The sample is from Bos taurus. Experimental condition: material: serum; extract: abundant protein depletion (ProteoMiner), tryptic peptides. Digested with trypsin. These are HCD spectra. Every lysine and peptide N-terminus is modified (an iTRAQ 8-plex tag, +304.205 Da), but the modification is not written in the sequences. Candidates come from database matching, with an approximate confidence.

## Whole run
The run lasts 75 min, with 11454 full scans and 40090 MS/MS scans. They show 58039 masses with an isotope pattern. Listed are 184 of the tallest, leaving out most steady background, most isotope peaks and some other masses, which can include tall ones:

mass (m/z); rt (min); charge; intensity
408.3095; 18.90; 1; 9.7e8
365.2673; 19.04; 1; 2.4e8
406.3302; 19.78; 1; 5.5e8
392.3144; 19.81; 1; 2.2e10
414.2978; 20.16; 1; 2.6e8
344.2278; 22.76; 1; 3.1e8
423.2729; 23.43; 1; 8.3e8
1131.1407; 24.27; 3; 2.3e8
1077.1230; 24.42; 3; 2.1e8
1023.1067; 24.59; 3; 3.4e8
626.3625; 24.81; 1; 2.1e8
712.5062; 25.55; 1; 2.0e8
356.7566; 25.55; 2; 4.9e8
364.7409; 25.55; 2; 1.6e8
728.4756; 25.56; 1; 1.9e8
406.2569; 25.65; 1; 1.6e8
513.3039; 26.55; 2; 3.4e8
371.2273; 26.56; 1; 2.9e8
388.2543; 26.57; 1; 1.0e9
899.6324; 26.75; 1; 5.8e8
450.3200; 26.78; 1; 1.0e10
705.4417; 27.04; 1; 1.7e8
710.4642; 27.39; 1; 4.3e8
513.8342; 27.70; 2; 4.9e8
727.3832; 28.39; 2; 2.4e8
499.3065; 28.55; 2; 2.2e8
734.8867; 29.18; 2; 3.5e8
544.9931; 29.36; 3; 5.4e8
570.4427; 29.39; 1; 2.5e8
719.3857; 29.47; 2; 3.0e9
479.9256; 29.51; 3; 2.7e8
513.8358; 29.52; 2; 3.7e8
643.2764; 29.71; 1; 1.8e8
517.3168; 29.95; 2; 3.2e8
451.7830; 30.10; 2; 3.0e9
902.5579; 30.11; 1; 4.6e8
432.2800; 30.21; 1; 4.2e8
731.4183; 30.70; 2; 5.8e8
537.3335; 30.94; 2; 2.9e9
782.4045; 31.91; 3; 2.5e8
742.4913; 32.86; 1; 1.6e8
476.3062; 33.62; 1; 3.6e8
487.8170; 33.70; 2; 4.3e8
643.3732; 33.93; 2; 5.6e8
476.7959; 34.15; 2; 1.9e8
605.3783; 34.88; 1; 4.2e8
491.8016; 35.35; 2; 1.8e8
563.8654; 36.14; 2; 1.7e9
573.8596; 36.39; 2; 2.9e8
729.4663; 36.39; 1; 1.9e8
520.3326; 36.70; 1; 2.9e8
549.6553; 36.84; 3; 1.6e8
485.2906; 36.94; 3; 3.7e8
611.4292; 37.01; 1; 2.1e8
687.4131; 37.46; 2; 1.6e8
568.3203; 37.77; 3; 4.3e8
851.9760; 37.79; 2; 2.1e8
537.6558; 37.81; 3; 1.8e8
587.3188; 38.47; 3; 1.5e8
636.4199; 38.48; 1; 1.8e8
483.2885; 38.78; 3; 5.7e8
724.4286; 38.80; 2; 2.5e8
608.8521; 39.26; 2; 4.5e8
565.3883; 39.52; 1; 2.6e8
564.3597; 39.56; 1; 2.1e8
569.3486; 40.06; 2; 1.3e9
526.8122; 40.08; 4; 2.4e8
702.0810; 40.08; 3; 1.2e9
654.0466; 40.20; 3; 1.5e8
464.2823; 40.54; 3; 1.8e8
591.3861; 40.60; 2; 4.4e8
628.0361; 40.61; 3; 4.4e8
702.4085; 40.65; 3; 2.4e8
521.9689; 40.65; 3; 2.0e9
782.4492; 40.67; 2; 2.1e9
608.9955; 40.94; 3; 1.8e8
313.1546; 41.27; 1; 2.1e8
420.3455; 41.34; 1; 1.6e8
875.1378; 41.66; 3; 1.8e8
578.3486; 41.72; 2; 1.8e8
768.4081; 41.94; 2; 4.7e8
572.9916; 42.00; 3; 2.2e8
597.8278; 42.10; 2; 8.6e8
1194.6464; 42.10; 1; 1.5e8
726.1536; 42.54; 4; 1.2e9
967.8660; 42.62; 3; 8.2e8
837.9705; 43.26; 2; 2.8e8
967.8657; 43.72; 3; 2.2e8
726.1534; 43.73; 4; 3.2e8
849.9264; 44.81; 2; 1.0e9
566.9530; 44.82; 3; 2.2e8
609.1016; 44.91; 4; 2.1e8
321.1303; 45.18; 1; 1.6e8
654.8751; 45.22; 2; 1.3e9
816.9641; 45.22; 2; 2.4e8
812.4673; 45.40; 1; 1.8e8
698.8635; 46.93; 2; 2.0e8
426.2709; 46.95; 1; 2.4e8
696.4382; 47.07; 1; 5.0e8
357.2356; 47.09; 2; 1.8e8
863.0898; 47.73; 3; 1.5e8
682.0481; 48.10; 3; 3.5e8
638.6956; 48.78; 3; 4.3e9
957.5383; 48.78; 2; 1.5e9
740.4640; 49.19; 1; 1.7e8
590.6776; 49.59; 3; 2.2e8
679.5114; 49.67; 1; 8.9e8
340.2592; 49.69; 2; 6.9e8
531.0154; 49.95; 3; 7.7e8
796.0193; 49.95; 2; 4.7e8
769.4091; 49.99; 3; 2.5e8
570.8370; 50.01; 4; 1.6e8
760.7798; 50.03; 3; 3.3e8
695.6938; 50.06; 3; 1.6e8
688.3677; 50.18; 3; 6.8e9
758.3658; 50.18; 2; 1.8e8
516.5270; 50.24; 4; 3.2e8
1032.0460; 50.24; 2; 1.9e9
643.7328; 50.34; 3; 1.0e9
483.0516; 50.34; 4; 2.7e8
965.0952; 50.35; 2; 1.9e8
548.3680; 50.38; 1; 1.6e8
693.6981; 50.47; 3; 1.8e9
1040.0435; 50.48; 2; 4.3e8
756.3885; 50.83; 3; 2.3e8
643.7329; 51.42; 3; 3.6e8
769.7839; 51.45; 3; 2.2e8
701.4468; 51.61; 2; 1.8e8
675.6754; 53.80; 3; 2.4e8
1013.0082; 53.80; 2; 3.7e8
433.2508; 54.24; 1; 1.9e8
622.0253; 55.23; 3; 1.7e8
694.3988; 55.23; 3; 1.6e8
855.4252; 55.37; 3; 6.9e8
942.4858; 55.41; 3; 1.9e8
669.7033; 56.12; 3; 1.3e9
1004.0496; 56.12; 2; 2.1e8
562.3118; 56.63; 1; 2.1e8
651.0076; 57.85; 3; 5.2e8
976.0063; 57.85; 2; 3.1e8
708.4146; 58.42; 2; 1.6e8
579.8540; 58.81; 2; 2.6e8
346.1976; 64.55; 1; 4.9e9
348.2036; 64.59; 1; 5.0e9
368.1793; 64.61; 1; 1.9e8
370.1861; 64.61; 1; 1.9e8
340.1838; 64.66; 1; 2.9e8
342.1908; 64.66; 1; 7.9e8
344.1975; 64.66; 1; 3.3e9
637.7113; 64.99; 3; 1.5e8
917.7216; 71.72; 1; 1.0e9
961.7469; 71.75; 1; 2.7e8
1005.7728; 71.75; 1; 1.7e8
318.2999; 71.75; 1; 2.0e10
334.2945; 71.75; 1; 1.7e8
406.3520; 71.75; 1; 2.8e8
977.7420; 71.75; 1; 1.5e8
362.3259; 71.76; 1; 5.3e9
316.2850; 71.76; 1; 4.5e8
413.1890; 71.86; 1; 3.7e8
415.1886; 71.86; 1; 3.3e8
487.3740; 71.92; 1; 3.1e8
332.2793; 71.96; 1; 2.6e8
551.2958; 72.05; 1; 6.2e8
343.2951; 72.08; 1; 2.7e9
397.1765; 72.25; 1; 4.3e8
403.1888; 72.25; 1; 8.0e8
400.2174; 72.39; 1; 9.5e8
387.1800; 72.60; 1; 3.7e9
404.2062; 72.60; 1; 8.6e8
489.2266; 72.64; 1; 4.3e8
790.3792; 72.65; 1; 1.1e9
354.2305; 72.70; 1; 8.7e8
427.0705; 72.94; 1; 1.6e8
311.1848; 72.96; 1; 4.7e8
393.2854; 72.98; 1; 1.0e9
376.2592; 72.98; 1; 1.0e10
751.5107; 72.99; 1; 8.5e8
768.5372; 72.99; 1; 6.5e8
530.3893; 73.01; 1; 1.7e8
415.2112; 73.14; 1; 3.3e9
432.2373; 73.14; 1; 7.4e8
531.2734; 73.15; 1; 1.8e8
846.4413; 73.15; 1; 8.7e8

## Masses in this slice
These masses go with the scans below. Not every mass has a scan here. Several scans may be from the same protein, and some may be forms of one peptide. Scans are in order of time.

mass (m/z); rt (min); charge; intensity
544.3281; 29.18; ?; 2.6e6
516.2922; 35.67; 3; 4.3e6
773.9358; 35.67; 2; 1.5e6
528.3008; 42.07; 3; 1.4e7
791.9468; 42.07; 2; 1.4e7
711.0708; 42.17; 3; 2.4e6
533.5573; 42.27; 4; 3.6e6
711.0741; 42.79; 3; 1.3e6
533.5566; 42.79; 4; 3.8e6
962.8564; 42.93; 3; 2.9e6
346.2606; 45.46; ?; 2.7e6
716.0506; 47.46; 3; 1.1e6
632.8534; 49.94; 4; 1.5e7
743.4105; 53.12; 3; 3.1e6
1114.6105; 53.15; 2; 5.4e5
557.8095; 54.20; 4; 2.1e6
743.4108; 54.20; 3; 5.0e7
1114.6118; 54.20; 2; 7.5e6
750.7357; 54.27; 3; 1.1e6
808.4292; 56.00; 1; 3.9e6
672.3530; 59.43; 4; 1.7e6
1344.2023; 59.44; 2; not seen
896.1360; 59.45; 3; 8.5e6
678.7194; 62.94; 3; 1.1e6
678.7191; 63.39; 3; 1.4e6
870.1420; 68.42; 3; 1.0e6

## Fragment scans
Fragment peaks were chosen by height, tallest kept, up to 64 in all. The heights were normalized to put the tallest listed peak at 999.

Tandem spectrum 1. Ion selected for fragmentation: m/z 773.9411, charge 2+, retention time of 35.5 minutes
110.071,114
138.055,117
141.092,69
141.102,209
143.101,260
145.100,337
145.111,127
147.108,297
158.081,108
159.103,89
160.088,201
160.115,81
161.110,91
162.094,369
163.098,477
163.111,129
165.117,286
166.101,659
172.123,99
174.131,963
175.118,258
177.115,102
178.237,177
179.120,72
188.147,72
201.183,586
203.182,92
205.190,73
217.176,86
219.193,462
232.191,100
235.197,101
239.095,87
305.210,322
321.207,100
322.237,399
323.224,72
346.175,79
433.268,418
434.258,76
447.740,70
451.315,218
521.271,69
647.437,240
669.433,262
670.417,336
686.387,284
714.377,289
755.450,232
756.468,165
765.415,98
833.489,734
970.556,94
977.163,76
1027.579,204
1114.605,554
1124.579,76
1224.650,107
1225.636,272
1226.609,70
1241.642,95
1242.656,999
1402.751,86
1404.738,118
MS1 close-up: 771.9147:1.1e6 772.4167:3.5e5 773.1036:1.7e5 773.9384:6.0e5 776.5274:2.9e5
Suggested sequence: QSGHPTFLVTR - strong
Matched peaks:
| m/z | ion |
|---|---|
| 110.07 | immonium H |
| 175.12 | y1 |
| 433.27 | b1 |
| 447.74 | b6-H2O(2+) |
| 521.27 | b7-H2O(2+) |
| 686.39 | a4 |
| 714.38 | b4 |
| 765.42 | parent-NH3(2+) |
| 833.49 | y7 |
| 970.56 | y8 |
| 1027.58 | y9 |
| 1114.61 | y10 |

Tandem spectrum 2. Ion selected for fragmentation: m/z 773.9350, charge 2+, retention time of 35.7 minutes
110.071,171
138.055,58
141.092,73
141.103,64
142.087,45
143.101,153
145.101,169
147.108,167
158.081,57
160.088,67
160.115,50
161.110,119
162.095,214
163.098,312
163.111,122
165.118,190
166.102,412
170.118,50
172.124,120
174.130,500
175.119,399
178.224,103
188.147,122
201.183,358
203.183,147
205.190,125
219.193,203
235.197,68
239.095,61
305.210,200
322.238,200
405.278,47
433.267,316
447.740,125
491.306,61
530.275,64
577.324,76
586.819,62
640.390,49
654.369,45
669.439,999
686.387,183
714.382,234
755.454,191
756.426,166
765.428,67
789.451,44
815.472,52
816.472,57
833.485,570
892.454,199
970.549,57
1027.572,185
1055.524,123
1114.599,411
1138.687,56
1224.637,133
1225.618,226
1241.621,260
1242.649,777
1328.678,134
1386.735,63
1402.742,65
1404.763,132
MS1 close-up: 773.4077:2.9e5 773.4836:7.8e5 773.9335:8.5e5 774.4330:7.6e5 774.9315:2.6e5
The same precursor as scan 1 and at about the same time. The peaks in common include that scan's b1, b4, y1, y7, y8, y9 and y10.
Suggested sequence: QSGHPTFLVTR - very strong
Matched peaks:
| m/z | ion |
|---|---|
| 110.07 | immonium H |
| 175.12 | y1 |
| 305.21 | intact tag |
| 405.28 | a1 |
| 433.27 | b1 |
| 447.74 | b6-H2O(2+) |
| 530.28 | b7(2+) |
| 577.32 | b3 |
| 586.82 | b8(2+) |
| 686.39 | a4 |
| 714.38 | b4 |
| 765.43 | parent-NH3(2+) |
| 815.47 | y7-H2O |
| 816.47 | y7-NH3 |
| 833.49 | y7 |
| 970.55 | y8 |
| 1027.57 | y9 |
| 1114.60 | y10 |

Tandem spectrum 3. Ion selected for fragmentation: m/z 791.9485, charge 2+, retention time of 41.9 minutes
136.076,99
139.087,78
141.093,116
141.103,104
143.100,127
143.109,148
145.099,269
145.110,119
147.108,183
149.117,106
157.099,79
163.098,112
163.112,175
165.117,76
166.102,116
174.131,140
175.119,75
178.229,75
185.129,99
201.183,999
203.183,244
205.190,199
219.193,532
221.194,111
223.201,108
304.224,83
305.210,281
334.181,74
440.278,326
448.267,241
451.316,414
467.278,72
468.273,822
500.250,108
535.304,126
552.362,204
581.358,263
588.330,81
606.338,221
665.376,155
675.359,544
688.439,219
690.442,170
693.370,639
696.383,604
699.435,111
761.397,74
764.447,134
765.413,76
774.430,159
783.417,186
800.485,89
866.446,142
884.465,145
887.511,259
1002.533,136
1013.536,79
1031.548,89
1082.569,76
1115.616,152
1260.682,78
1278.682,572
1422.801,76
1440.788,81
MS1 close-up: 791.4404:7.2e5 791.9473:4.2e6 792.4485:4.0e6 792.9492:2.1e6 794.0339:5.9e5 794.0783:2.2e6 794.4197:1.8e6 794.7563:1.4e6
Suggested sequence: YLDSTFTK - very strong
Matched peaks:
| m/z | ion |
|---|---|
| 136.08 | immonium Y |
| 305.21 | intact tag |
| 440.28 | a1 |
| 451.32 | y1 |
| 468.27 | b1 |
| 552.36 | y2 |
| 581.36 | b2 |
| 696.38 | b3 |
| 699.44 | y3 |
| 765.41 | b4-H2O |
| 783.42 | b4 |
| 800.49 | y4 |
| 866.45 | b5-H2O |
| 884.47 | b5 |
| 887.51 | y5 |
| 1002.53 | y6 |
| 1013.54 | b6-H2O |
| 1031.55 | b6 |
| 1115.62 | y7 |

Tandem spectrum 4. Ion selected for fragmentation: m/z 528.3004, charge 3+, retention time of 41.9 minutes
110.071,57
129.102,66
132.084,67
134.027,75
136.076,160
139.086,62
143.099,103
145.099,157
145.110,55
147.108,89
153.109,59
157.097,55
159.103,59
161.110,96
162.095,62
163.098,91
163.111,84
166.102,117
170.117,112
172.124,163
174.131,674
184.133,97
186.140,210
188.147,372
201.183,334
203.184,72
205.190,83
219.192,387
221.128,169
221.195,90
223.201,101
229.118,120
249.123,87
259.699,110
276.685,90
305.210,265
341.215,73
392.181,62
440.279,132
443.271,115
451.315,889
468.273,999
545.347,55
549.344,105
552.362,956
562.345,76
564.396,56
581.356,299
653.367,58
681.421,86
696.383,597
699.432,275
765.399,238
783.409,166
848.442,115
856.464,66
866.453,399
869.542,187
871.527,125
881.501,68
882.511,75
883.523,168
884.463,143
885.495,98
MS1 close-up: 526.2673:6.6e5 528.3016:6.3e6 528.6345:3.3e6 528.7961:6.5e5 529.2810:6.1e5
Same neutral mass as scan 3, at another charge and at about the same time. Recurring here: scan 3's b1, b2, b3, b4, b5, y1, y2 and y3.
Suggested sequence: YLDSTFTK - very strong
Matched peaks:
| m/z | ion |
|---|---|
| 136.08 | immonium Y |
| 221.13 | TF-CO internal |
| 229.12 | LD internal |
| 249.12 | TF internal |
| 276.69 | y2(2+) |
| 305.21 | intact tag |
| 341.22 | y3-H2O(2+) |
| 440.28 | a1 |
| 451.32 | y1 |
| 468.27 | b1 |
| 552.36 | y2 |
| 581.36 | b2 |
| 681.42 | y3-H2O |
| 696.38 | b3 |
| 699.43 | y3 |
| 765.40 | b4-H2O |
| 783.41 | b4 |
| 856.46 | a5 |
| 866.45 | b5-H2O |
| 884.46 | b5 |

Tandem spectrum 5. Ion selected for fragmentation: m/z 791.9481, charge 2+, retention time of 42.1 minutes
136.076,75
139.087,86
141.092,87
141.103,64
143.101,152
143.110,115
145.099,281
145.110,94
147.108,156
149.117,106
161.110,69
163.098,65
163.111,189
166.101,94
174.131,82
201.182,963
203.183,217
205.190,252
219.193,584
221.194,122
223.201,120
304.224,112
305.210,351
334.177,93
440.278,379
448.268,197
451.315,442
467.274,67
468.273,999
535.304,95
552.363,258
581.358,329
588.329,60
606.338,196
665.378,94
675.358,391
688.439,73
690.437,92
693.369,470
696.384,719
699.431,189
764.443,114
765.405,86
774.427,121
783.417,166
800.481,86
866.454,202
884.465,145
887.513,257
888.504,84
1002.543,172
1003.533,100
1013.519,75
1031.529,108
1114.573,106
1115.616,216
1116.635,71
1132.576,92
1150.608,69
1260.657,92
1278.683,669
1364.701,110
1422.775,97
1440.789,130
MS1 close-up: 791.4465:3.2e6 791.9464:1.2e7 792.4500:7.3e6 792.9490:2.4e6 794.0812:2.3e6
The same precursor as scan 3 and at about the same time. Shared peaks include that scan's b6, y1, y2, y3, y4, y5, y6 and y7.
Suggested sequence: YLDSTFTK - very strong
Matched peaks:
| m/z | ion |
|---|---|
| 136.08 | immonium Y |
| 305.21 | intact tag |
| 440.28 | a1 |
| 451.32 | y1 |
| 468.27 | b1 |
| 552.36 | y2 |
| 581.36 | b2 |
| 696.38 | b3 |
| 699.43 | y3 |
| 765.41 | b4-H2O |
| 783.42 | b4 |
| 800.48 | y4 |
| 866.45 | b5-H2O |
| 884.47 | b5 |
| 887.51 | y5 |
| 1002.54 | y6 |
| 1003.53 | a6 |
| 1013.52 | b6-H2O |
| 1031.53 | b6 |
| 1114.57 | b7-H2O |
| 1115.62 | y7 |
| 1132.58 | b7 |

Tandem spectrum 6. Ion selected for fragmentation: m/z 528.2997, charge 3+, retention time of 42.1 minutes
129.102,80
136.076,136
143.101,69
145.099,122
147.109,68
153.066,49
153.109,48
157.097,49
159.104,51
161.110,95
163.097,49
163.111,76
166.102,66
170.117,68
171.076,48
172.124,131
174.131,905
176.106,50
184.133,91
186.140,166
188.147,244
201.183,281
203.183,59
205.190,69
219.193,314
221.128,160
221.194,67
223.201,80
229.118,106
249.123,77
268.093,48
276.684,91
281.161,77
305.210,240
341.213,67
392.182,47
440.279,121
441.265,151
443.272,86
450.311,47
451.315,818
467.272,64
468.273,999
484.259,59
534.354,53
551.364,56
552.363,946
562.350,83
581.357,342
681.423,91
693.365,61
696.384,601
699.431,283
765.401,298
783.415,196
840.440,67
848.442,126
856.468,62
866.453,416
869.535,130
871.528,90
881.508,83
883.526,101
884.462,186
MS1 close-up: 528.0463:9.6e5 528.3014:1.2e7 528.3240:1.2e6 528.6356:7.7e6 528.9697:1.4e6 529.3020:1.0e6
Same precursor as scan 4 and at about the same time. The peaks in common include scan 4's b2, b3, b4, b5, y1, y2, y2(2+) and y3.
Suggested sequence: YLDSTFTK - very strong
Matched peaks:
| m/z | ion |
|---|---|
| 136.08 | immonium Y |
| 221.13 | TF-CO internal |
| 229.12 | LD internal |
| 249.12 | TF internal |
| 276.68 | y2(2+) |
| 305.21 | intact tag |
| 341.21 | y3-H2O(2+) |
| 440.28 | a1 |
| 451.32 | y1 |
| 468.27 | b1 |
| 534.35 | y2-H2O |
| 552.36 | y2 |
| 581.36 | b2 |
| 681.42 | y3-H2O |
| 696.38 | b3 |
| 699.43 | y3 |
| 765.40 | b4-H2O |
| 783.42 | b4 |
| 856.47 | a5 |
| 866.45 | b5-H2O |
| 884.46 | b5 |

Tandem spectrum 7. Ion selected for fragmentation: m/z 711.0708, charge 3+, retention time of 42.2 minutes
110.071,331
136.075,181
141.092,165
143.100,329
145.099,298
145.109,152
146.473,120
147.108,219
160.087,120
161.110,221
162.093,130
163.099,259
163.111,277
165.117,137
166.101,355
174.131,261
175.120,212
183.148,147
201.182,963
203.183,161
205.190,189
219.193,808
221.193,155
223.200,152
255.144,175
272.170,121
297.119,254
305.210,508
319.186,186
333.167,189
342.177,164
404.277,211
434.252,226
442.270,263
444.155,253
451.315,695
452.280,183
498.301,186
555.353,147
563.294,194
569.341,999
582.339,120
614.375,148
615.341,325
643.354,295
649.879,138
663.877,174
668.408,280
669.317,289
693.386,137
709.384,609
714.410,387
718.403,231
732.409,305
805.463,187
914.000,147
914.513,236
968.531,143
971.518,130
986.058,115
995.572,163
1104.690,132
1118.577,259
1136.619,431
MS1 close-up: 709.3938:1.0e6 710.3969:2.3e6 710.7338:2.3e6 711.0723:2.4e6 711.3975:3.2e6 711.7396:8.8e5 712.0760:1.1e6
Suggested sequence: EEKPAYHVPLSPR - very strong
Matched peaks:
| m/z | ion |
|---|---|
| 110.07 | immonium H |
| 136.08 | immonium Y |
| 175.12 | y1 |
| 255.14 | y2-NH3 |
| 272.17 | y2 |
| 305.21 | intact tag |
| 342.18 | y3-NH3 |
| 434.25 | b1 |
| 498.30 | b3(2+) |
| 563.29 | b2 |
| 569.34 | y5 |
| 582.34 | b5(2+) |
| 663.88 | b6(2+) |
| 668.41 | y6 |
| 732.41 | b7(2+) |
| 805.46 | y7 |
| 968.53 | y8 |
| 1136.62 | y10 |

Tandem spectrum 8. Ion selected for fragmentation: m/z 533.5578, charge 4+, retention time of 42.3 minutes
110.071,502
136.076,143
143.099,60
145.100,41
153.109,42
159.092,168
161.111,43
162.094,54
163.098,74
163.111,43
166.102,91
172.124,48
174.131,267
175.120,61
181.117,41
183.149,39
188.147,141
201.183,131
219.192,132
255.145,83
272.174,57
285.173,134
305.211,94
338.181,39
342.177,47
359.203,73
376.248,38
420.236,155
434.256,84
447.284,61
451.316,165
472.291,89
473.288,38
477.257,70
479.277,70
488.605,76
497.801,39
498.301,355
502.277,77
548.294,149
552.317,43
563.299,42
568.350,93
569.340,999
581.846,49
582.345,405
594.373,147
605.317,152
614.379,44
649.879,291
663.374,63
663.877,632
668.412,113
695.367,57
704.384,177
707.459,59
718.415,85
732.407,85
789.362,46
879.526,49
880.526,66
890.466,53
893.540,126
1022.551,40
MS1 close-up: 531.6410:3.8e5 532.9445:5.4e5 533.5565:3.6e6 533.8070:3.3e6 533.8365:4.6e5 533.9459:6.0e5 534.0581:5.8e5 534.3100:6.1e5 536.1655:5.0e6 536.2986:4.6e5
Same neutral mass as scan 7, at another charge and at about the same time. Shared peaks include that scan's b3(2+), b5(2+), b6(2+), b7(2+), y1, y2, y5 and y6.
Suggested sequence: EEKPAYHVPLSPR - very strong
Matched peaks:
| m/z | ion |
|---|---|
| 110.07 | immonium H |
| 136.08 | immonium Y |
| 175.12 | y1 |
| 255.15 | y2-NH3 |
| 272.17 | y2 |
| 285.17 | y5(2+) |
| 305.21 | intact tag |
| 342.18 | y3-NH3 |
| 359.20 | y3 |
| 434.26 | b1 |
| 472.29 | y4 |
| 488.61 | b7(3+) |
| 498.30 | b3(2+) |
| 552.32 | y5-NH3 |
| 563.30 | b2 |
| 569.34 | y5 |
| 582.35 | b5(2+) |
| 663.88 | b6(2+) |
| 668.41 | y6 |
| 732.41 | b7(2+) |
| 1022.55 | y9-NH3 |

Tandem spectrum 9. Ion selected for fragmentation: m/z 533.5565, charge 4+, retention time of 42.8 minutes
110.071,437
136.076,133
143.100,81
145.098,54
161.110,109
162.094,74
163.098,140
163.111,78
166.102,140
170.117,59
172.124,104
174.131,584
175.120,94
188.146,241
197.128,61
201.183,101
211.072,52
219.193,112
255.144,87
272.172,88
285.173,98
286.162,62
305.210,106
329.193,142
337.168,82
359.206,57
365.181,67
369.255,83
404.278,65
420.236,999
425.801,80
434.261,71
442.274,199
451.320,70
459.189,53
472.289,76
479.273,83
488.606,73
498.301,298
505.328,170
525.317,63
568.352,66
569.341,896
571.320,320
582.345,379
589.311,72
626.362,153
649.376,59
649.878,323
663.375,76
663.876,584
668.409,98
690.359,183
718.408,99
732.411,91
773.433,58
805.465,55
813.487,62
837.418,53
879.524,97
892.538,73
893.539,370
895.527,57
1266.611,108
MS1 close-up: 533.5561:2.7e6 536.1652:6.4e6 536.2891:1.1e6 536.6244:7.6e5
The same precursor as scan 8. Shared peaks include that scan's b7(3+), y1, y2, y3, y4, y5, y5(2+) and y6.
Suggested sequence: EEKPAYHVPLSPR - very strong
Matched peaks:
| m/z | ion |
|---|---|
| 110.07 | immonium H |
| 136.08 | immonium Y |
| 175.12 | y1 |
| 255.14 | y2-NH3 |
| 272.17 | y2 |
| 285.17 | y5(2+) |
| 359.21 | y3 |
| 434.26 | b1 |
| 472.29 | y4 |
| 488.61 | b7(3+) |
| 498.30 | b3(2+) |
| 569.34 | y5 |
| 582.35 | b5(2+) |
| 663.88 | b6(2+) |
| 668.41 | y6 |
| 732.41 | b7(2+) |
| 773.43 | b8-NH3(2+) |
| 805.47 | y7 |

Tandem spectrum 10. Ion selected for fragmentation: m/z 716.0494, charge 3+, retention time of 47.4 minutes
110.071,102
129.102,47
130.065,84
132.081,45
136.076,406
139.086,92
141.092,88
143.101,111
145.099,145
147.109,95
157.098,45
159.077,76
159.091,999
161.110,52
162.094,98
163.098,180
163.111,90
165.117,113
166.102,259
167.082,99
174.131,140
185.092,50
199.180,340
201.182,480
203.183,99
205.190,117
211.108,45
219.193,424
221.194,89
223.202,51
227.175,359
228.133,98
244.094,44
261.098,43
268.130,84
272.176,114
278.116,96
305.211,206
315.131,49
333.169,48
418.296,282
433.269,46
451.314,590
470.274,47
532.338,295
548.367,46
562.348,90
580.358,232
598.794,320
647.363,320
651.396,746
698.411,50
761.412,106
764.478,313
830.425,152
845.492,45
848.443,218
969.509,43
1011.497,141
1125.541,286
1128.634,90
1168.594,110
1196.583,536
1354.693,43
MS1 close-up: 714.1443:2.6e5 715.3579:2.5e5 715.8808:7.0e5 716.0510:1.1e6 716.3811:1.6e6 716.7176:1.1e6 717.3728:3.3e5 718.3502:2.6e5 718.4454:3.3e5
Suggested sequence: LNN[Deamidated]GGSYNAWIAEK - very strong
Matched peaks:
| m/z | ion |
|---|---|
| 136.08 | immonium Y |
| 159.09 | immonium W |
| 305.21 | intact tag |
| 418.30 | b1 |
| 451.31 | y1 |
| 532.34 | b2 |
| 562.35 | y2-H2O |
| 580.36 | y2 |
| 647.36 | b3 |
| 651.40 | y3 |
| 761.41 | b5 |
| 764.48 | y4 |
| 830.43 | b6-H2O |
| 848.44 | b6 |
| 1011.50 | b7 |
| 1125.54 | b8 |
| 1196.58 | b9 |

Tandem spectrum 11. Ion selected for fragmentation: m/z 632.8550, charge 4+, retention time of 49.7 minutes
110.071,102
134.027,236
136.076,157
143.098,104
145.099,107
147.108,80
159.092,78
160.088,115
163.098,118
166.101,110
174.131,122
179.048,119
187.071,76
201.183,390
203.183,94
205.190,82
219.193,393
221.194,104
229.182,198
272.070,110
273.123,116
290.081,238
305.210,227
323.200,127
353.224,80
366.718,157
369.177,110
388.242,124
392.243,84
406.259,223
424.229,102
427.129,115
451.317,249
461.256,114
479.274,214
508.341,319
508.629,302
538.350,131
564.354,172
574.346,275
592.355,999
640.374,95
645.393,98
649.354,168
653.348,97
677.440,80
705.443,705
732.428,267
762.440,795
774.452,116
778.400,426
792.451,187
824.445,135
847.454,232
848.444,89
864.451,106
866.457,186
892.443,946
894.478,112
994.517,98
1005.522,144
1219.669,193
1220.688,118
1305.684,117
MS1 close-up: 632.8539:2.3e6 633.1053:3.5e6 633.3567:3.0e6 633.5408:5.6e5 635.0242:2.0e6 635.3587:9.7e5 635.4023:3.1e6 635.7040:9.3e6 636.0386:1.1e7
Suggested sequence: TWGENIPFKN[Deamidated]SHGK - very strong
Matched peaks:
| m/z | ion |
|---|---|
| 110.07 | immonium H |
| 159.09 | immonium W |
| 305.21 | intact tag |
| 323.20 | y3(2+) |
| 366.72 | y4(2+) |
| 406.26 | b1 |
| 424.23 | y5(2+) |
| 451.32 | y1 |
| 508.34 | y2 |
| 508.63 | y8(3+) |
| 640.37 | y6(2+) |
| 645.39 | y3 |
| 649.35 | b3 |
| 732.43 | y4 |
| 762.44 | y8(2+) |
| 778.40 | b4 |
| 792.45 | PFKN[Deamidated] internal |
| 847.45 | y5 |
| 864.45 | a5 |
| 892.44 | b5 |
| 1005.52 | b6 |

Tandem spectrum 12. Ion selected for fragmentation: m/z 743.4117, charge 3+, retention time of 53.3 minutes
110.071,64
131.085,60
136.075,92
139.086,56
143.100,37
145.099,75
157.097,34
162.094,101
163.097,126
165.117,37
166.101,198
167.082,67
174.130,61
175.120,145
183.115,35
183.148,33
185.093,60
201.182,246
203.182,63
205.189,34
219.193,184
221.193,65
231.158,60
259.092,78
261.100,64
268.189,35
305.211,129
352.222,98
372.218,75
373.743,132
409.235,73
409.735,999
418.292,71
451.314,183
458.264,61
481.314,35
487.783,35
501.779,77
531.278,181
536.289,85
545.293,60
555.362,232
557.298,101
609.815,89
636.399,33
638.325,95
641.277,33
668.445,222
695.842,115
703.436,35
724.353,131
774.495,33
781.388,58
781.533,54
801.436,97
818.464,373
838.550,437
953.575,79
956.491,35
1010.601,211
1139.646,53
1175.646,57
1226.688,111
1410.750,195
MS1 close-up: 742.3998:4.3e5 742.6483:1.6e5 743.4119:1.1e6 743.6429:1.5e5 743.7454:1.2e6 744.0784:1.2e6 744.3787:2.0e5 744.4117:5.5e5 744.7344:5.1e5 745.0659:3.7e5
Suggested sequence: RLEDPSSEGDGILGPIIR - very strong
Matched peaks:
| m/z | ion |
|---|---|
| 157.10 | PS-CO internal |
| 167.08 | PS-H2O internal |
| 175.12 | y1 |
| 185.09 | PS internal |
| 231.16 | b1(2+) |
| 305.21 | intact tag |
| 352.22 | b3(2+) |
| 409.74 | b4(2+) |
| 458.26 | b5(2+) |
| 481.31 | y4-NH3 |
| 501.78 | b6(2+) |
| 536.29 | b7-H2O(2+) |
| 545.29 | b7(2+) |
| 555.36 | y5 |
| 609.82 | b8(2+) |
| 638.33 | b9(2+) |
| 668.45 | y6 |
| 695.84 | b10(2+) |
| 703.44 | b3 |
| 724.35 | b11(2+) |
| 781.53 | y7 |
| 801.44 | b4-NH3 |
| 818.46 | b4 |
| 838.55 | y8 |
| 953.58 | y9 |
| 1010.60 | y10 |
| 1139.65 | y11 |
| 1226.69 | y12 |
| 1410.75 | y14 |

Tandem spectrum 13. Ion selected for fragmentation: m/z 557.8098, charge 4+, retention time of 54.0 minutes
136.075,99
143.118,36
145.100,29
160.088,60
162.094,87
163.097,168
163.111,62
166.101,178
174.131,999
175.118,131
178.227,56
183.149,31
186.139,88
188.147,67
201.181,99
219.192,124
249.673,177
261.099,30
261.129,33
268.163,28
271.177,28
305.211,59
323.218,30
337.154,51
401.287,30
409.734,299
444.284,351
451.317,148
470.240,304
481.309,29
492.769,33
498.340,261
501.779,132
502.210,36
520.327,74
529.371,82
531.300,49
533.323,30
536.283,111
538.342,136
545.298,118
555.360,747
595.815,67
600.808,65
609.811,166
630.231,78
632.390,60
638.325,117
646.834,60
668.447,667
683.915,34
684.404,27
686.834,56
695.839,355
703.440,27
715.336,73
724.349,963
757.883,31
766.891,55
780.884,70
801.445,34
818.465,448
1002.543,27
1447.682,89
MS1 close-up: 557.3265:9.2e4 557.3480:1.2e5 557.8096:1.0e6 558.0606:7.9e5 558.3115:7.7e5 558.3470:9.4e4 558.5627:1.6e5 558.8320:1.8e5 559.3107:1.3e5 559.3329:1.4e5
The same neutral mass as scan 12, in a different charge state. The peaks in common include scan 12's b7(2+), b8(2+), b9(2+), b10(2+), b11(2+), y1, y5 and y6.
Suggested sequence: RLEDPSSEGDGILGPIIR - very strong
Matched peaks:
| m/z | ion |
|---|---|
| 175.12 | y1 |
| 249.67 | y4(2+) |
| 268.16 | LGP internal |
| 271.18 | y2-NH3 |
| 305.21 | intact tag |
| 401.29 | y3 |
| 409.73 | b4(2+) |
| 481.31 | y4-NH3 |
| 492.77 | b6-H2O(2+) |
| 498.34 | y4 |
| 501.78 | b6(2+) |
| 536.28 | b7-H2O(2+) |
| 538.34 | y5-NH3 |
| 545.30 | b7(2+) |
| 555.36 | y5 |
| 600.81 | b8-H2O(2+) |
| 609.81 | b8(2+) |
| 638.33 | b9(2+) |
| 668.45 | y6 |
| 686.83 | b10-H2O(2+) |
| 695.84 | b10(2+) |
| 703.44 | b3 |
| 715.34 | b11-H2O(2+) |
| 724.35 | b11(2+) |
| 780.88 | b12(2+) |
| 801.45 | b4-NH3 |
| 818.47 | b4 |
| 1002.54 | b6 |
| 1447.68 | b11 |

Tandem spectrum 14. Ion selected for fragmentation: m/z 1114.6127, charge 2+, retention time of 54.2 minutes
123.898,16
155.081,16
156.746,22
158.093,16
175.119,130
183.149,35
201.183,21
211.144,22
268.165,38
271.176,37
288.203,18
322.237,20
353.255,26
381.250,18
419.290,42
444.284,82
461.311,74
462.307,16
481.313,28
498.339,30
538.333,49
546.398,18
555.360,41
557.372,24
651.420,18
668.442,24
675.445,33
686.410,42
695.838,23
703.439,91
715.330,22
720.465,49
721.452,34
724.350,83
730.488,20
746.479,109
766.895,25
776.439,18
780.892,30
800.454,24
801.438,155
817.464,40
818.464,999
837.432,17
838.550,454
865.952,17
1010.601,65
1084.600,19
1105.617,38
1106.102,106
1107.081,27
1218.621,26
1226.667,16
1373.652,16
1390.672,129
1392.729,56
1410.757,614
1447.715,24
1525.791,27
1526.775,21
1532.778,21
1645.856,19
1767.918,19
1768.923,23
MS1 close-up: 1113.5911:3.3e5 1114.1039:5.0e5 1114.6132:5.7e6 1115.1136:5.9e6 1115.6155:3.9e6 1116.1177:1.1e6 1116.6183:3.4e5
The same neutral mass as scan 13, in a different charge state and at about the same time. The peaks in common include scan 13's b4, b10(2+), b11(2+), b12(2+), y1, y4, y5 and y6.
Suggested sequence: RLEDPSSEGDGILGPIIR - very strong
Matched peaks:
| m/z | ion |
|---|---|
| 155.08 | GP internal |
| 158.09 | y1-NH3 |
| 175.12 | y1 |
| 183.15 | PI-CO internal |
| 211.14 | PI internal |
| 268.17 | LGP internal |
| 271.18 | y2-NH3 |
| 288.20 | y2 |
| 381.25 | ILGP internal |
| 461.31 | b1 |
| 481.31 | y4-NH3 |
| 498.34 | y4 |
| 538.33 | y5-NH3 |
| 546.40 | a2 |
| 555.36 | y5 |
| 557.37 | b2-NH3 |
| 651.42 | y6-NH3 |
| 668.44 | y6 |
| 675.45 | a3 |
| 686.41 | b3-NH3 |
| 695.84 | b10(2+) |
| 703.44 | b3 |
| 724.35 | b11(2+) |
| 780.89 | b12(2+) |
| 800.45 | b4-H2O |
| 801.44 | b4-NH3 |
| 818.46 | b4 |
| 837.43 | b13(2+) |
| 838.55 | y8 |
| 865.95 | b14(2+) |
| 1010.60 | y10 |
| 1105.62 | parent-H2O(2+) |
| 1106.10 | parent-NH3(2+) |
| 1218.62 | b8 |
| 1226.67 | y12 |
| 1373.65 | b10-NH3 |
| 1390.67 | b10 |
| 1392.73 | y14-H2O |
| 1410.76 | y14 |
| 1525.79 | y15 |
| 1767.92 | y17 |
| 1768.92 | y17 13C |

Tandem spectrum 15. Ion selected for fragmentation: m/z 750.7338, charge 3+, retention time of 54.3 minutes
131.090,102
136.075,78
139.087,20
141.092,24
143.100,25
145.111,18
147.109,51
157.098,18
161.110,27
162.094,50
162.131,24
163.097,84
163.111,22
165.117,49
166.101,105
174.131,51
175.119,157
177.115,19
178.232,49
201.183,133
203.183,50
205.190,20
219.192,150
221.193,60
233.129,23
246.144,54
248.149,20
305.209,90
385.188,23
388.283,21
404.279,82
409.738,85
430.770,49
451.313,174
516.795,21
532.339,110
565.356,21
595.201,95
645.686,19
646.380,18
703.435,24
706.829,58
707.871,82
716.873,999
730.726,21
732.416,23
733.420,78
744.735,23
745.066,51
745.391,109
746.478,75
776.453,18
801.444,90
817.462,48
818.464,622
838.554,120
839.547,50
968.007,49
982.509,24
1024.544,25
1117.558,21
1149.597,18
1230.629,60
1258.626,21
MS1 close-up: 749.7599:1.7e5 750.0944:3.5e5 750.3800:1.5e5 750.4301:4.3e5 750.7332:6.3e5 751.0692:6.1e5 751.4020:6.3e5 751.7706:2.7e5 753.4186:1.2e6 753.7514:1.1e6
Suggested sequence: RLEDPSSEGDGILGPIIR with a sodium ion in place of a proton (+21.982 Da); the site is not settled - very weak
Matched peaks:
| m/z | ion |
|---|---|
| 175.12 | y1 |
| 409.74 | b4(2+) |
| 516.80 | y10(2+) |
| 595.20 | PSSEGD[Cation:Na] internal |
| 703.44 | b3 |
| 706.83 | b10(2+) |
| 707.87 | y14-H2O(2+) |
| 716.87 | y14(2+) |
| 744.74 | parent-H2O(3+) |
| 745.07 | parent-NH3(3+) |
| 801.44 | b4-NH3 |
| 818.46 | b4 |
| 838.55 | y8 |
| 1230.63 | y12-H2O |
| 1258.63 | b9-NH3 |

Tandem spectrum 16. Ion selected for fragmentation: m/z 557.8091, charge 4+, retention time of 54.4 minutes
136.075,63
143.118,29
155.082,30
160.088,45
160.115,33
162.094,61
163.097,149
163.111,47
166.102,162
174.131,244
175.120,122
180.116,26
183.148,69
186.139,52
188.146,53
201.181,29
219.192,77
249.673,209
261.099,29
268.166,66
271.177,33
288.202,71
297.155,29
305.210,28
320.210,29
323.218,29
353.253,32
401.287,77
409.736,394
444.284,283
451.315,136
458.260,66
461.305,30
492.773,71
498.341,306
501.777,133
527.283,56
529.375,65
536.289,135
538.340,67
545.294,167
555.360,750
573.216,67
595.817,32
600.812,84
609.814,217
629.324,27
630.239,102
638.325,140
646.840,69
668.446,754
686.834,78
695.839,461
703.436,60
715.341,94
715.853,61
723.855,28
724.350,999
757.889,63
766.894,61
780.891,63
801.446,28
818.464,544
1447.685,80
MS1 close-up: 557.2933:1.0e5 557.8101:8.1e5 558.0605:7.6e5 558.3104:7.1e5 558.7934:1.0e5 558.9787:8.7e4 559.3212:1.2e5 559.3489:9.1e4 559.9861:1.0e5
Same precursor as scan 13 and at about the same time. The peaks in common include scan 13's b11(2+), b12(2+), y1, y3, y4, y4(2+), y5 and y6.
Suggested sequence: RLEDPSSEGDGILGPIIR - very strong
Matched peaks:
| m/z | ion |
|---|---|
| 155.08 | GP internal |
| 175.12 | y1 |
| 249.67 | y4(2+) |
| 268.17 | LGP internal |
| 271.18 | y2-NH3 |
| 288.20 | y2 |
| 305.21 | intact tag |
| 401.29 | y3 |
| 409.74 | b4(2+) |
| 458.26 | b5(2+) |
| 492.77 | b6-H2O(2+) |
| 498.34 | y4 |
| 501.78 | b6(2+) |
| 536.29 | b7-H2O(2+) |
| 545.29 | b7(2+) |
| 555.36 | y5 |
| 573.22 | PSSEGD internal |
| 600.81 | b8-H2O(2+) |
| 609.81 | b8(2+) |
| 629.32 | b9-H2O(2+) |
| 638.33 | b9(2+) |
| 668.45 | y6 |
| 686.83 | b10-H2O(2+) |
| 695.84 | b10(2+) |
| 703.44 | b3 |
| 715.34 | b11-H2O(2+) |
| 724.35 | b11(2+) |
| 780.89 | b12(2+) |
| 801.45 | b4-NH3 |
| 818.46 | b4 |
| 1447.69 | b11 |

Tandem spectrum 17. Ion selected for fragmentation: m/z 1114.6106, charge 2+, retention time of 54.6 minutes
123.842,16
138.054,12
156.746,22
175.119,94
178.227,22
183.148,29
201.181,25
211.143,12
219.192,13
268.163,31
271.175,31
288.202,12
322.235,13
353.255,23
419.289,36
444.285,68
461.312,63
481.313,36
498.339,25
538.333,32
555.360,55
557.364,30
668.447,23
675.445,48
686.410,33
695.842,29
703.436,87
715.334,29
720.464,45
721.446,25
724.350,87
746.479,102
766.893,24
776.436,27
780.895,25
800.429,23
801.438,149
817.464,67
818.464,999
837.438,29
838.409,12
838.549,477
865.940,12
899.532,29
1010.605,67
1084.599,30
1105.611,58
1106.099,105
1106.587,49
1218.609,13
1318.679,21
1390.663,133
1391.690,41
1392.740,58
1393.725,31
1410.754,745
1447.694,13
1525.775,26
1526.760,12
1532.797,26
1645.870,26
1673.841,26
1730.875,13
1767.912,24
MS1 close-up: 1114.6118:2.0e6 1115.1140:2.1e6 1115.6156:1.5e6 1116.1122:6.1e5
The same neutral mass as scan 16, in a different charge state and at about the same time. Recurring here: that scan's b11, b11(2+), b12(2+), y1, y2, y4, y5 and y6.
Suggested sequence: RLEDPSSEGDGILGPIIR - very strong
Matched peaks:
| m/z | ion |
|---|---|
| 175.12 | y1 |
| 183.15 | PI-CO internal |
| 211.14 | PI internal |
| 268.16 | LGP internal |
| 271.18 | y2-NH3 |
| 288.20 | y2 |
| 461.31 | b1 |
| 481.31 | y4-NH3 |
| 498.34 | y4 |
| 538.33 | y5-NH3 |
| 555.36 | y5 |
| 557.36 | b2-NH3 |
| 668.45 | y6 |
| 675.45 | a3 |
| 686.41 | b3-NH3 |
| 695.84 | b10(2+) |
| 703.44 | b3 |
| 715.33 | b11-H2O(2+) |
| 724.35 | b11(2+) |
| 780.90 | b12(2+) |
| 801.44 | b4-NH3 |
| 818.46 | b4 |
| 837.44 | b13(2+) |
| 838.55 | y8 |
| 865.94 | b14(2+) |
| 1010.61 | y10 |
| 1105.61 | parent-H2O(2+) |
| 1106.10 | parent-NH3(2+) |
| 1218.61 | b8 |
| 1390.66 | b10 |
| 1392.74 | y14-H2O |
| 1393.73 | y14-NH3 |
| 1410.75 | y14 |
| 1447.69 | b11 |
| 1525.78 | y15 |
| 1645.87 | a13 |
| 1673.84 | b13 |
| 1730.88 | b14 |
| 1767.91 | y17 |

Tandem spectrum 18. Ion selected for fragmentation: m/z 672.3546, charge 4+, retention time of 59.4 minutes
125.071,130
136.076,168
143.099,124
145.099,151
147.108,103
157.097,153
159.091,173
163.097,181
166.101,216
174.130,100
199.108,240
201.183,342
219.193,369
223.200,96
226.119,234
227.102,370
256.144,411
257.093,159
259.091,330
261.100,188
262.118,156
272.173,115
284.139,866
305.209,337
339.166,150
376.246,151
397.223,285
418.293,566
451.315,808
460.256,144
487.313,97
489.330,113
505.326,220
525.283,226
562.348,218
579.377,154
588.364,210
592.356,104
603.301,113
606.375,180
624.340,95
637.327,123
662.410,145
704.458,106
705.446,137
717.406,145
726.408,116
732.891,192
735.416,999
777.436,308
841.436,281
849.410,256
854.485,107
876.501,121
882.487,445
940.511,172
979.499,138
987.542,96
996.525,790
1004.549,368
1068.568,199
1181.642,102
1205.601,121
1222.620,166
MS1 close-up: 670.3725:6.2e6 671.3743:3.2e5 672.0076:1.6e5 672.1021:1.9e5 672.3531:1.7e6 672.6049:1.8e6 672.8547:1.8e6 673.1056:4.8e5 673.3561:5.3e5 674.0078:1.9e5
Suggested sequence: LSTEFNPEPWIQVDM[Oxidation]QK - very strong
Matched peaks:
| m/z | ion |
|---|---|
| 159.09 | immonium W |
| 199.11 | PE-CO internal |
| 227.10 | PE internal |
| 256.14 | PW-CO internal |
| 262.12 | FN internal |
| 284.14 | PW internal |
| 305.21 | intact tag |
| 397.22 | PWI internal |
| 418.29 | b1 |
| 451.32 | y1 |
| 487.31 | b2-H2O |
| 505.33 | b2 |
| 525.28 | PWIQ internal |
| 562.35 | y2-NH3 |
| 579.38 | y2 |
| 588.36 | b3-H2O |
| 606.38 | b3 |
| 662.41 | y3-CH4SO |
| 717.41 | b4-H2O |
| 726.41 | y3 |
| 732.89 | y9(2+) |
| 735.42 | b4 |
| 777.44 | y4-CH4SO |
| 841.44 | y4 |
| 854.49 | a5 |
| 876.50 | y5-CH4SO |
| 882.49 | b5 |
| 940.51 | y5 |
| 979.50 | b6-NH3 |
| 996.53 | b6 |
| 1068.57 | y6 |
| 1181.64 | y7 |
| 1205.60 | b8-NH3 |
| 1222.62 | b8 |

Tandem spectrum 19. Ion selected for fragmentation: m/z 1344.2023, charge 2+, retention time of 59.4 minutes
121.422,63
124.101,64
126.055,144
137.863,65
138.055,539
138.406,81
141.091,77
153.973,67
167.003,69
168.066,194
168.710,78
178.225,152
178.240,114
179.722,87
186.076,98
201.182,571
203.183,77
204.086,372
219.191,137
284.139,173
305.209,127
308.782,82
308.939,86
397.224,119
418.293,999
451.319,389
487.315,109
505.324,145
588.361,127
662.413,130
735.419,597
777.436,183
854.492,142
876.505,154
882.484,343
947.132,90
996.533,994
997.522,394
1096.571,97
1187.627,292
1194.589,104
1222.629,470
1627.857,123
Suggested sequence: LSTEFNPEPWIQVDM[Oxidation]QK picked at isotope +1 - moderate / LSTEFNPEPW[Oxidation]IQVDMQK picked at isotope +1 - very weak
Too few site-determining ions to place the modification firmly.
Matched peaks (best match):
| m/z | ion |
|---|---|
| 284.14 | PW internal |
| 397.22 | PWI internal |
| 418.29 | b1 |
| 451.32 | y1 |
| 487.32 | b2-H2O |
| 505.32 | b2 |
| 588.36 | b3-H2O |
| 662.41 | y3-CH4SO |
| 735.42 | b4 |
| 777.44 | y4-CH4SO |
| 854.49 | a5 |
| 876.51 | y5-CH4SO |
| 882.48 | b5 |
| 996.53 | b6 |
| 1222.63 | b8 |

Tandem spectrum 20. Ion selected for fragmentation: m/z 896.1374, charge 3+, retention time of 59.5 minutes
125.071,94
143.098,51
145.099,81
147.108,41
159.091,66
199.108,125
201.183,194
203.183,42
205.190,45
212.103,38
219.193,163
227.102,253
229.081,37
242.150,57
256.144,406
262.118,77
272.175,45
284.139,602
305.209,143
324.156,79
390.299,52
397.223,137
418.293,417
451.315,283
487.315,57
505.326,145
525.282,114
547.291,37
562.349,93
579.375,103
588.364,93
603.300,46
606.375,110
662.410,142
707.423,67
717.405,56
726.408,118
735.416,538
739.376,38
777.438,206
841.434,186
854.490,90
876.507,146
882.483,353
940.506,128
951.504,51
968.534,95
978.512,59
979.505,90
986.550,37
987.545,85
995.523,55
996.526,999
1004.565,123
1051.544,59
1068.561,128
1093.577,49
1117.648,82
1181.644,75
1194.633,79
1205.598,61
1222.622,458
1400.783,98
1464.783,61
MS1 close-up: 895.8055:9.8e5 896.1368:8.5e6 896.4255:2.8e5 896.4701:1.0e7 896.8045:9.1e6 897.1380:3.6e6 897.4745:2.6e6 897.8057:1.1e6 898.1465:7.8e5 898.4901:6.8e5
The same neutral mass as scan 18, at another charge and at about the same time. Recurring here: scan 18's b8, y1, y2, y3, y4, y5, y6 and y7.
Suggested sequence: LSTEFNPEPWIQVDM[Oxidation]QK - very strong
Matched peaks:
| m/z | ion |
|---|---|
| 159.09 | immonium W |
| 199.11 | PE-CO internal |
| 212.10 | NP internal |
| 227.10 | PE internal |
| 242.15 | IQ internal |
| 256.14 | PW-CO internal |
| 262.12 | FN internal |
| 284.14 | PW internal |
| 305.21 | intact tag |
| 324.16 | PEP internal |
| 390.30 | a1 |
| 397.22 | PWI internal |
| 418.29 | b1 |
| 451.32 | y1 |
| 487.32 | b2-H2O |
| 505.33 | b2 |
| 525.28 | PWIQ internal |
| 562.35 | y2-NH3 |
| 579.38 | y2 |
| 588.36 | b3-H2O |
| 606.38 | b3 |
| 662.41 | y3-CH4SO |
| 707.42 | a4 |
| 717.41 | b4-H2O |
| 726.41 | y3 |
| 735.42 | b4 |
| 739.38 | PWIQVD internal |
| 777.44 | y4-CH4SO |
| 841.43 | y4 |
| 854.49 | a5 |
| 876.51 | y5-CH4SO |
| 882.48 | b5 |
| 940.51 | y5 |
| 968.53 | a6 |
| 978.51 | b6-H2O |
| 979.51 | b6-NH3 |
| 996.53 | b6 |
| 1004.57 | y6-CH4SO |
| 1051.54 | y6-NH3 |
| 1068.56 | y6 |
| 1093.58 | b7 |
| 1117.65 | y7-CH4SO |
| 1181.64 | y7 |
| 1194.63 | a8 |
| 1205.60 | b8-NH3 |
| 1222.62 | b8 |
| 1400.78 | y9-CH4SO |
| 1464.78 | y9 |

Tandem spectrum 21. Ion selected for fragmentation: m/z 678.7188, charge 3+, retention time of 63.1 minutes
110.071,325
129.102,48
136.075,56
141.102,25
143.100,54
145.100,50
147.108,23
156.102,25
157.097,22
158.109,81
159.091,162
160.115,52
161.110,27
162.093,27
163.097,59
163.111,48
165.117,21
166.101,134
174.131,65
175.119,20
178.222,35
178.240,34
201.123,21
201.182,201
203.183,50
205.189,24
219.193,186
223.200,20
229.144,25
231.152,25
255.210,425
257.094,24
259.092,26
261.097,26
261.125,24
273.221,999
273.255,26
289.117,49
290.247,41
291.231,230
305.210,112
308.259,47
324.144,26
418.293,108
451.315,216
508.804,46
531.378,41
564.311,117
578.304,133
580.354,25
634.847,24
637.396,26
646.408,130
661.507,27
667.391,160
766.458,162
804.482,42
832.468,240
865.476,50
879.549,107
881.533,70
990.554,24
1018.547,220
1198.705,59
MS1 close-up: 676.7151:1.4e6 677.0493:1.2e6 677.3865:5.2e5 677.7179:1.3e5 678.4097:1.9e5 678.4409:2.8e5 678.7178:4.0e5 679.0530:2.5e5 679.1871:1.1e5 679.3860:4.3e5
Suggested sequence: ILN[Deamidated]GEWHLVSEK - very strong
Matched peaks:
| m/z | ion |
|---|---|
| 110.07 | immonium H |
| 159.09 | immonium W |
| 305.21 | intact tag |
| 418.29 | b1 |
| 451.32 | y1 |
| 508.80 | y6(2+) |
| 531.38 | b2 |
| 578.30 | b7(2+) |
| 580.35 | y2 |
| 634.85 | b8(2+) |
| 646.41 | b3 |
| 667.39 | y3 |
| 766.46 | y4 |
| 832.47 | b5 |
| 879.55 | y5 |
| 990.55 | a6 |
| 1018.55 | b6 |

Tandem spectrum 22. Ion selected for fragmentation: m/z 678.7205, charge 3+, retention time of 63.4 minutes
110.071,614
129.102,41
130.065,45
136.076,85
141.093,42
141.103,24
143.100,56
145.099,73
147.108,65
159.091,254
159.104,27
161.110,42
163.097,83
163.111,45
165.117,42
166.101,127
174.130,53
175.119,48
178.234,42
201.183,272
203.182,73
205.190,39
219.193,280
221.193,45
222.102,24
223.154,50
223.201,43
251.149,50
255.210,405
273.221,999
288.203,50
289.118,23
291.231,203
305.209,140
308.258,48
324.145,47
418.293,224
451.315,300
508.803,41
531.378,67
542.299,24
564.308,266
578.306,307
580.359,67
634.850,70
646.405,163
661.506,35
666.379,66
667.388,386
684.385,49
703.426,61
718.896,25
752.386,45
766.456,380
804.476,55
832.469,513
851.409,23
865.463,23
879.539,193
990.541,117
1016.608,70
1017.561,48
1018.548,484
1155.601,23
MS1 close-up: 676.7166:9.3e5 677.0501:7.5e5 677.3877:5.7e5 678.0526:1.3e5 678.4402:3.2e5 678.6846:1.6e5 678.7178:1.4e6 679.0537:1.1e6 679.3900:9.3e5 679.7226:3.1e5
Same precursor as scan 21 and at about the same time. Recurring here: scan 21's b7(2+), b8(2+), y1, y2, y3, y4, y5 and y6(2+).
Suggested sequence: ILN[Deamidated]GEWHLVSEK - very strong
Matched peaks:
| m/z | ion |
|---|---|
| 110.07 | immonium H |
| 159.09 | immonium W |
| 223.15 | HL-CO internal |
| 251.15 | HL internal |
| 305.21 | intact tag |
| 324.15 | WH internal |
| 418.29 | b1 |
| 451.32 | y1 |
| 508.80 | y6(2+) |
| 531.38 | b2 |
| 578.31 | b7(2+) |
| 580.36 | y2 |
| 634.85 | b8(2+) |
| 646.41 | b3 |
| 667.39 | y3 |
| 684.39 | b9(2+) |
| 703.43 | b4 |
| 718.90 | b10-H2O(2+) |
| 752.39 | y10(2+) |
| 766.46 | y4 |
| 804.48 | a5 |
| 832.47 | b5 |
| 879.54 | y5 |
| 1016.61 | y6 |
| 1018.55 | b6 |
| 1155.60 | b7 |

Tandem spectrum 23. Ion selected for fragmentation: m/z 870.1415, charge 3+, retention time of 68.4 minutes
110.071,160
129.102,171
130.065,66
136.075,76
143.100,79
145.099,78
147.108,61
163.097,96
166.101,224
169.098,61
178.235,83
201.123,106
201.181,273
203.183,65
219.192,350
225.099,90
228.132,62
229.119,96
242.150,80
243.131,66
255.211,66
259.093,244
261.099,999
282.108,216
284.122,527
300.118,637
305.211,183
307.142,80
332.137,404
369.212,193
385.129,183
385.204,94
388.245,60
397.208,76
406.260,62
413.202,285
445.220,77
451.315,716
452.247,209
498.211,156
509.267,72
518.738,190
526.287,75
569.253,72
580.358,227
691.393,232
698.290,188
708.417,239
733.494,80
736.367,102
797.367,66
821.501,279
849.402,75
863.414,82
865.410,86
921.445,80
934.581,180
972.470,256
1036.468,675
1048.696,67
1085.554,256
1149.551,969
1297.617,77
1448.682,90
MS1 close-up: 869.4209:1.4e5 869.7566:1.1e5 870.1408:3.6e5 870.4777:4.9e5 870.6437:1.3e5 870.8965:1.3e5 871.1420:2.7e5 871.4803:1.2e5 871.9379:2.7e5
Suggested sequence: M[Oxidation]GPWEDIPSDLLLLQQ[Deamidated]K - very strong
Matched peaks:
| m/z | ion |
|---|---|
| 282.11 | PSD-H2O internal |
| 300.12 | PSD internal |
| 305.21 | intact tag |
| 413.20 | DIPS internal |
| 451.32 | y1 |
| 452.25 | b1 |
| 509.27 | b2 |
| 526.29 | PSDLL internal |
| 580.36 | y2 |
| 691.39 | y3-NH3 |
| 708.42 | y3 |
| 821.50 | y4 |
| 921.45 | b5 |
| 934.58 | y5 |
| 972.47 | b6-CH4SO |
| 1036.47 | b6 |
| 1085.55 | b7-CH4SO |
| 1149.55 | b7 |

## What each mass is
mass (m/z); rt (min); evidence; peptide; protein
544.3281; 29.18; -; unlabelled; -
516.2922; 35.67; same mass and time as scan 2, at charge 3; QSGHPTFLVTR; F5
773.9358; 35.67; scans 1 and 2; QSGHPTFLVTR; F5
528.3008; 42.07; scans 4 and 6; YLDSTFTK; F5
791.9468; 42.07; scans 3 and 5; YLDSTFTK; F5
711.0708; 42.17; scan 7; EEKPAYHVPLSPR; F5
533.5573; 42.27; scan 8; EEKPAYHVPLSPR; F5
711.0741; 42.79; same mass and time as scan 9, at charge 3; EEKPAYHVPLSPR; F5
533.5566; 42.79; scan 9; EEKPAYHVPLSPR; F5
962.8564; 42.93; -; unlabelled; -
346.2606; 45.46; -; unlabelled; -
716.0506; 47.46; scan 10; LNN[Deamidated]GGSYNAWIAEK; F5
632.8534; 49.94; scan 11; TWGENIPFKN[Deamidated]SHGK; F5
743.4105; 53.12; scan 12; RLEDPSSEGDGILGPIIR; F5
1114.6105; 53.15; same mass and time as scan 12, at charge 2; RLEDPSSEGDGILGPIIR; F5
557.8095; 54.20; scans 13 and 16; RLEDPSSEGDGILGPIIR; F5
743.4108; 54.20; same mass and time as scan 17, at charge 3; RLEDPSSEGDGILGPIIR; F5
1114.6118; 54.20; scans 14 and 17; RLEDPSSEGDGILGPIIR; F5
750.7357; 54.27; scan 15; RLEDPSSEGDGILGPIIR with a sodium ion in place of a proton (+21.982 Da); the site is not settled (only a guess); F5, if the peptide is right
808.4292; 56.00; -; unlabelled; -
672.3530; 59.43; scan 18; LSTEFNPEPWIQVDM[Oxidation]QK; F5
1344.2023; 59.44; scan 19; LSTEFNPEPWIQVDM[Oxidation]QK picked at isotope +1 (site uncertain); F5
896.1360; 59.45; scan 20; LSTEFNPEPWIQVDM[Oxidation]QK; F5
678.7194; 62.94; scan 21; ILN[Deamidated]GEWHLVSEK; F5
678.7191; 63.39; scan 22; ILN[Deamidated]GEWHLVSEK; F5
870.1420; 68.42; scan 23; M[Oxidation]GPWEDIPSDLLLLQQ[Deamidated]K; F5

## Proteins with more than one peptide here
- Scans 1, 2, 3, 4, 5, 6, 7, 8, 9, 10, 11, 12, 13, 14, 16, 17, 18, 19, 20, 21, 22 and 23: 9 peptides of Coagulation factor V (F5, Q28107, Bos taurus). These scans cover residues 407-424, 908-924, 929-940, 968-992, 1022-1034, 1610-1617 and 1926-1956 of its 2211 residues. Scan 15 may belong here too.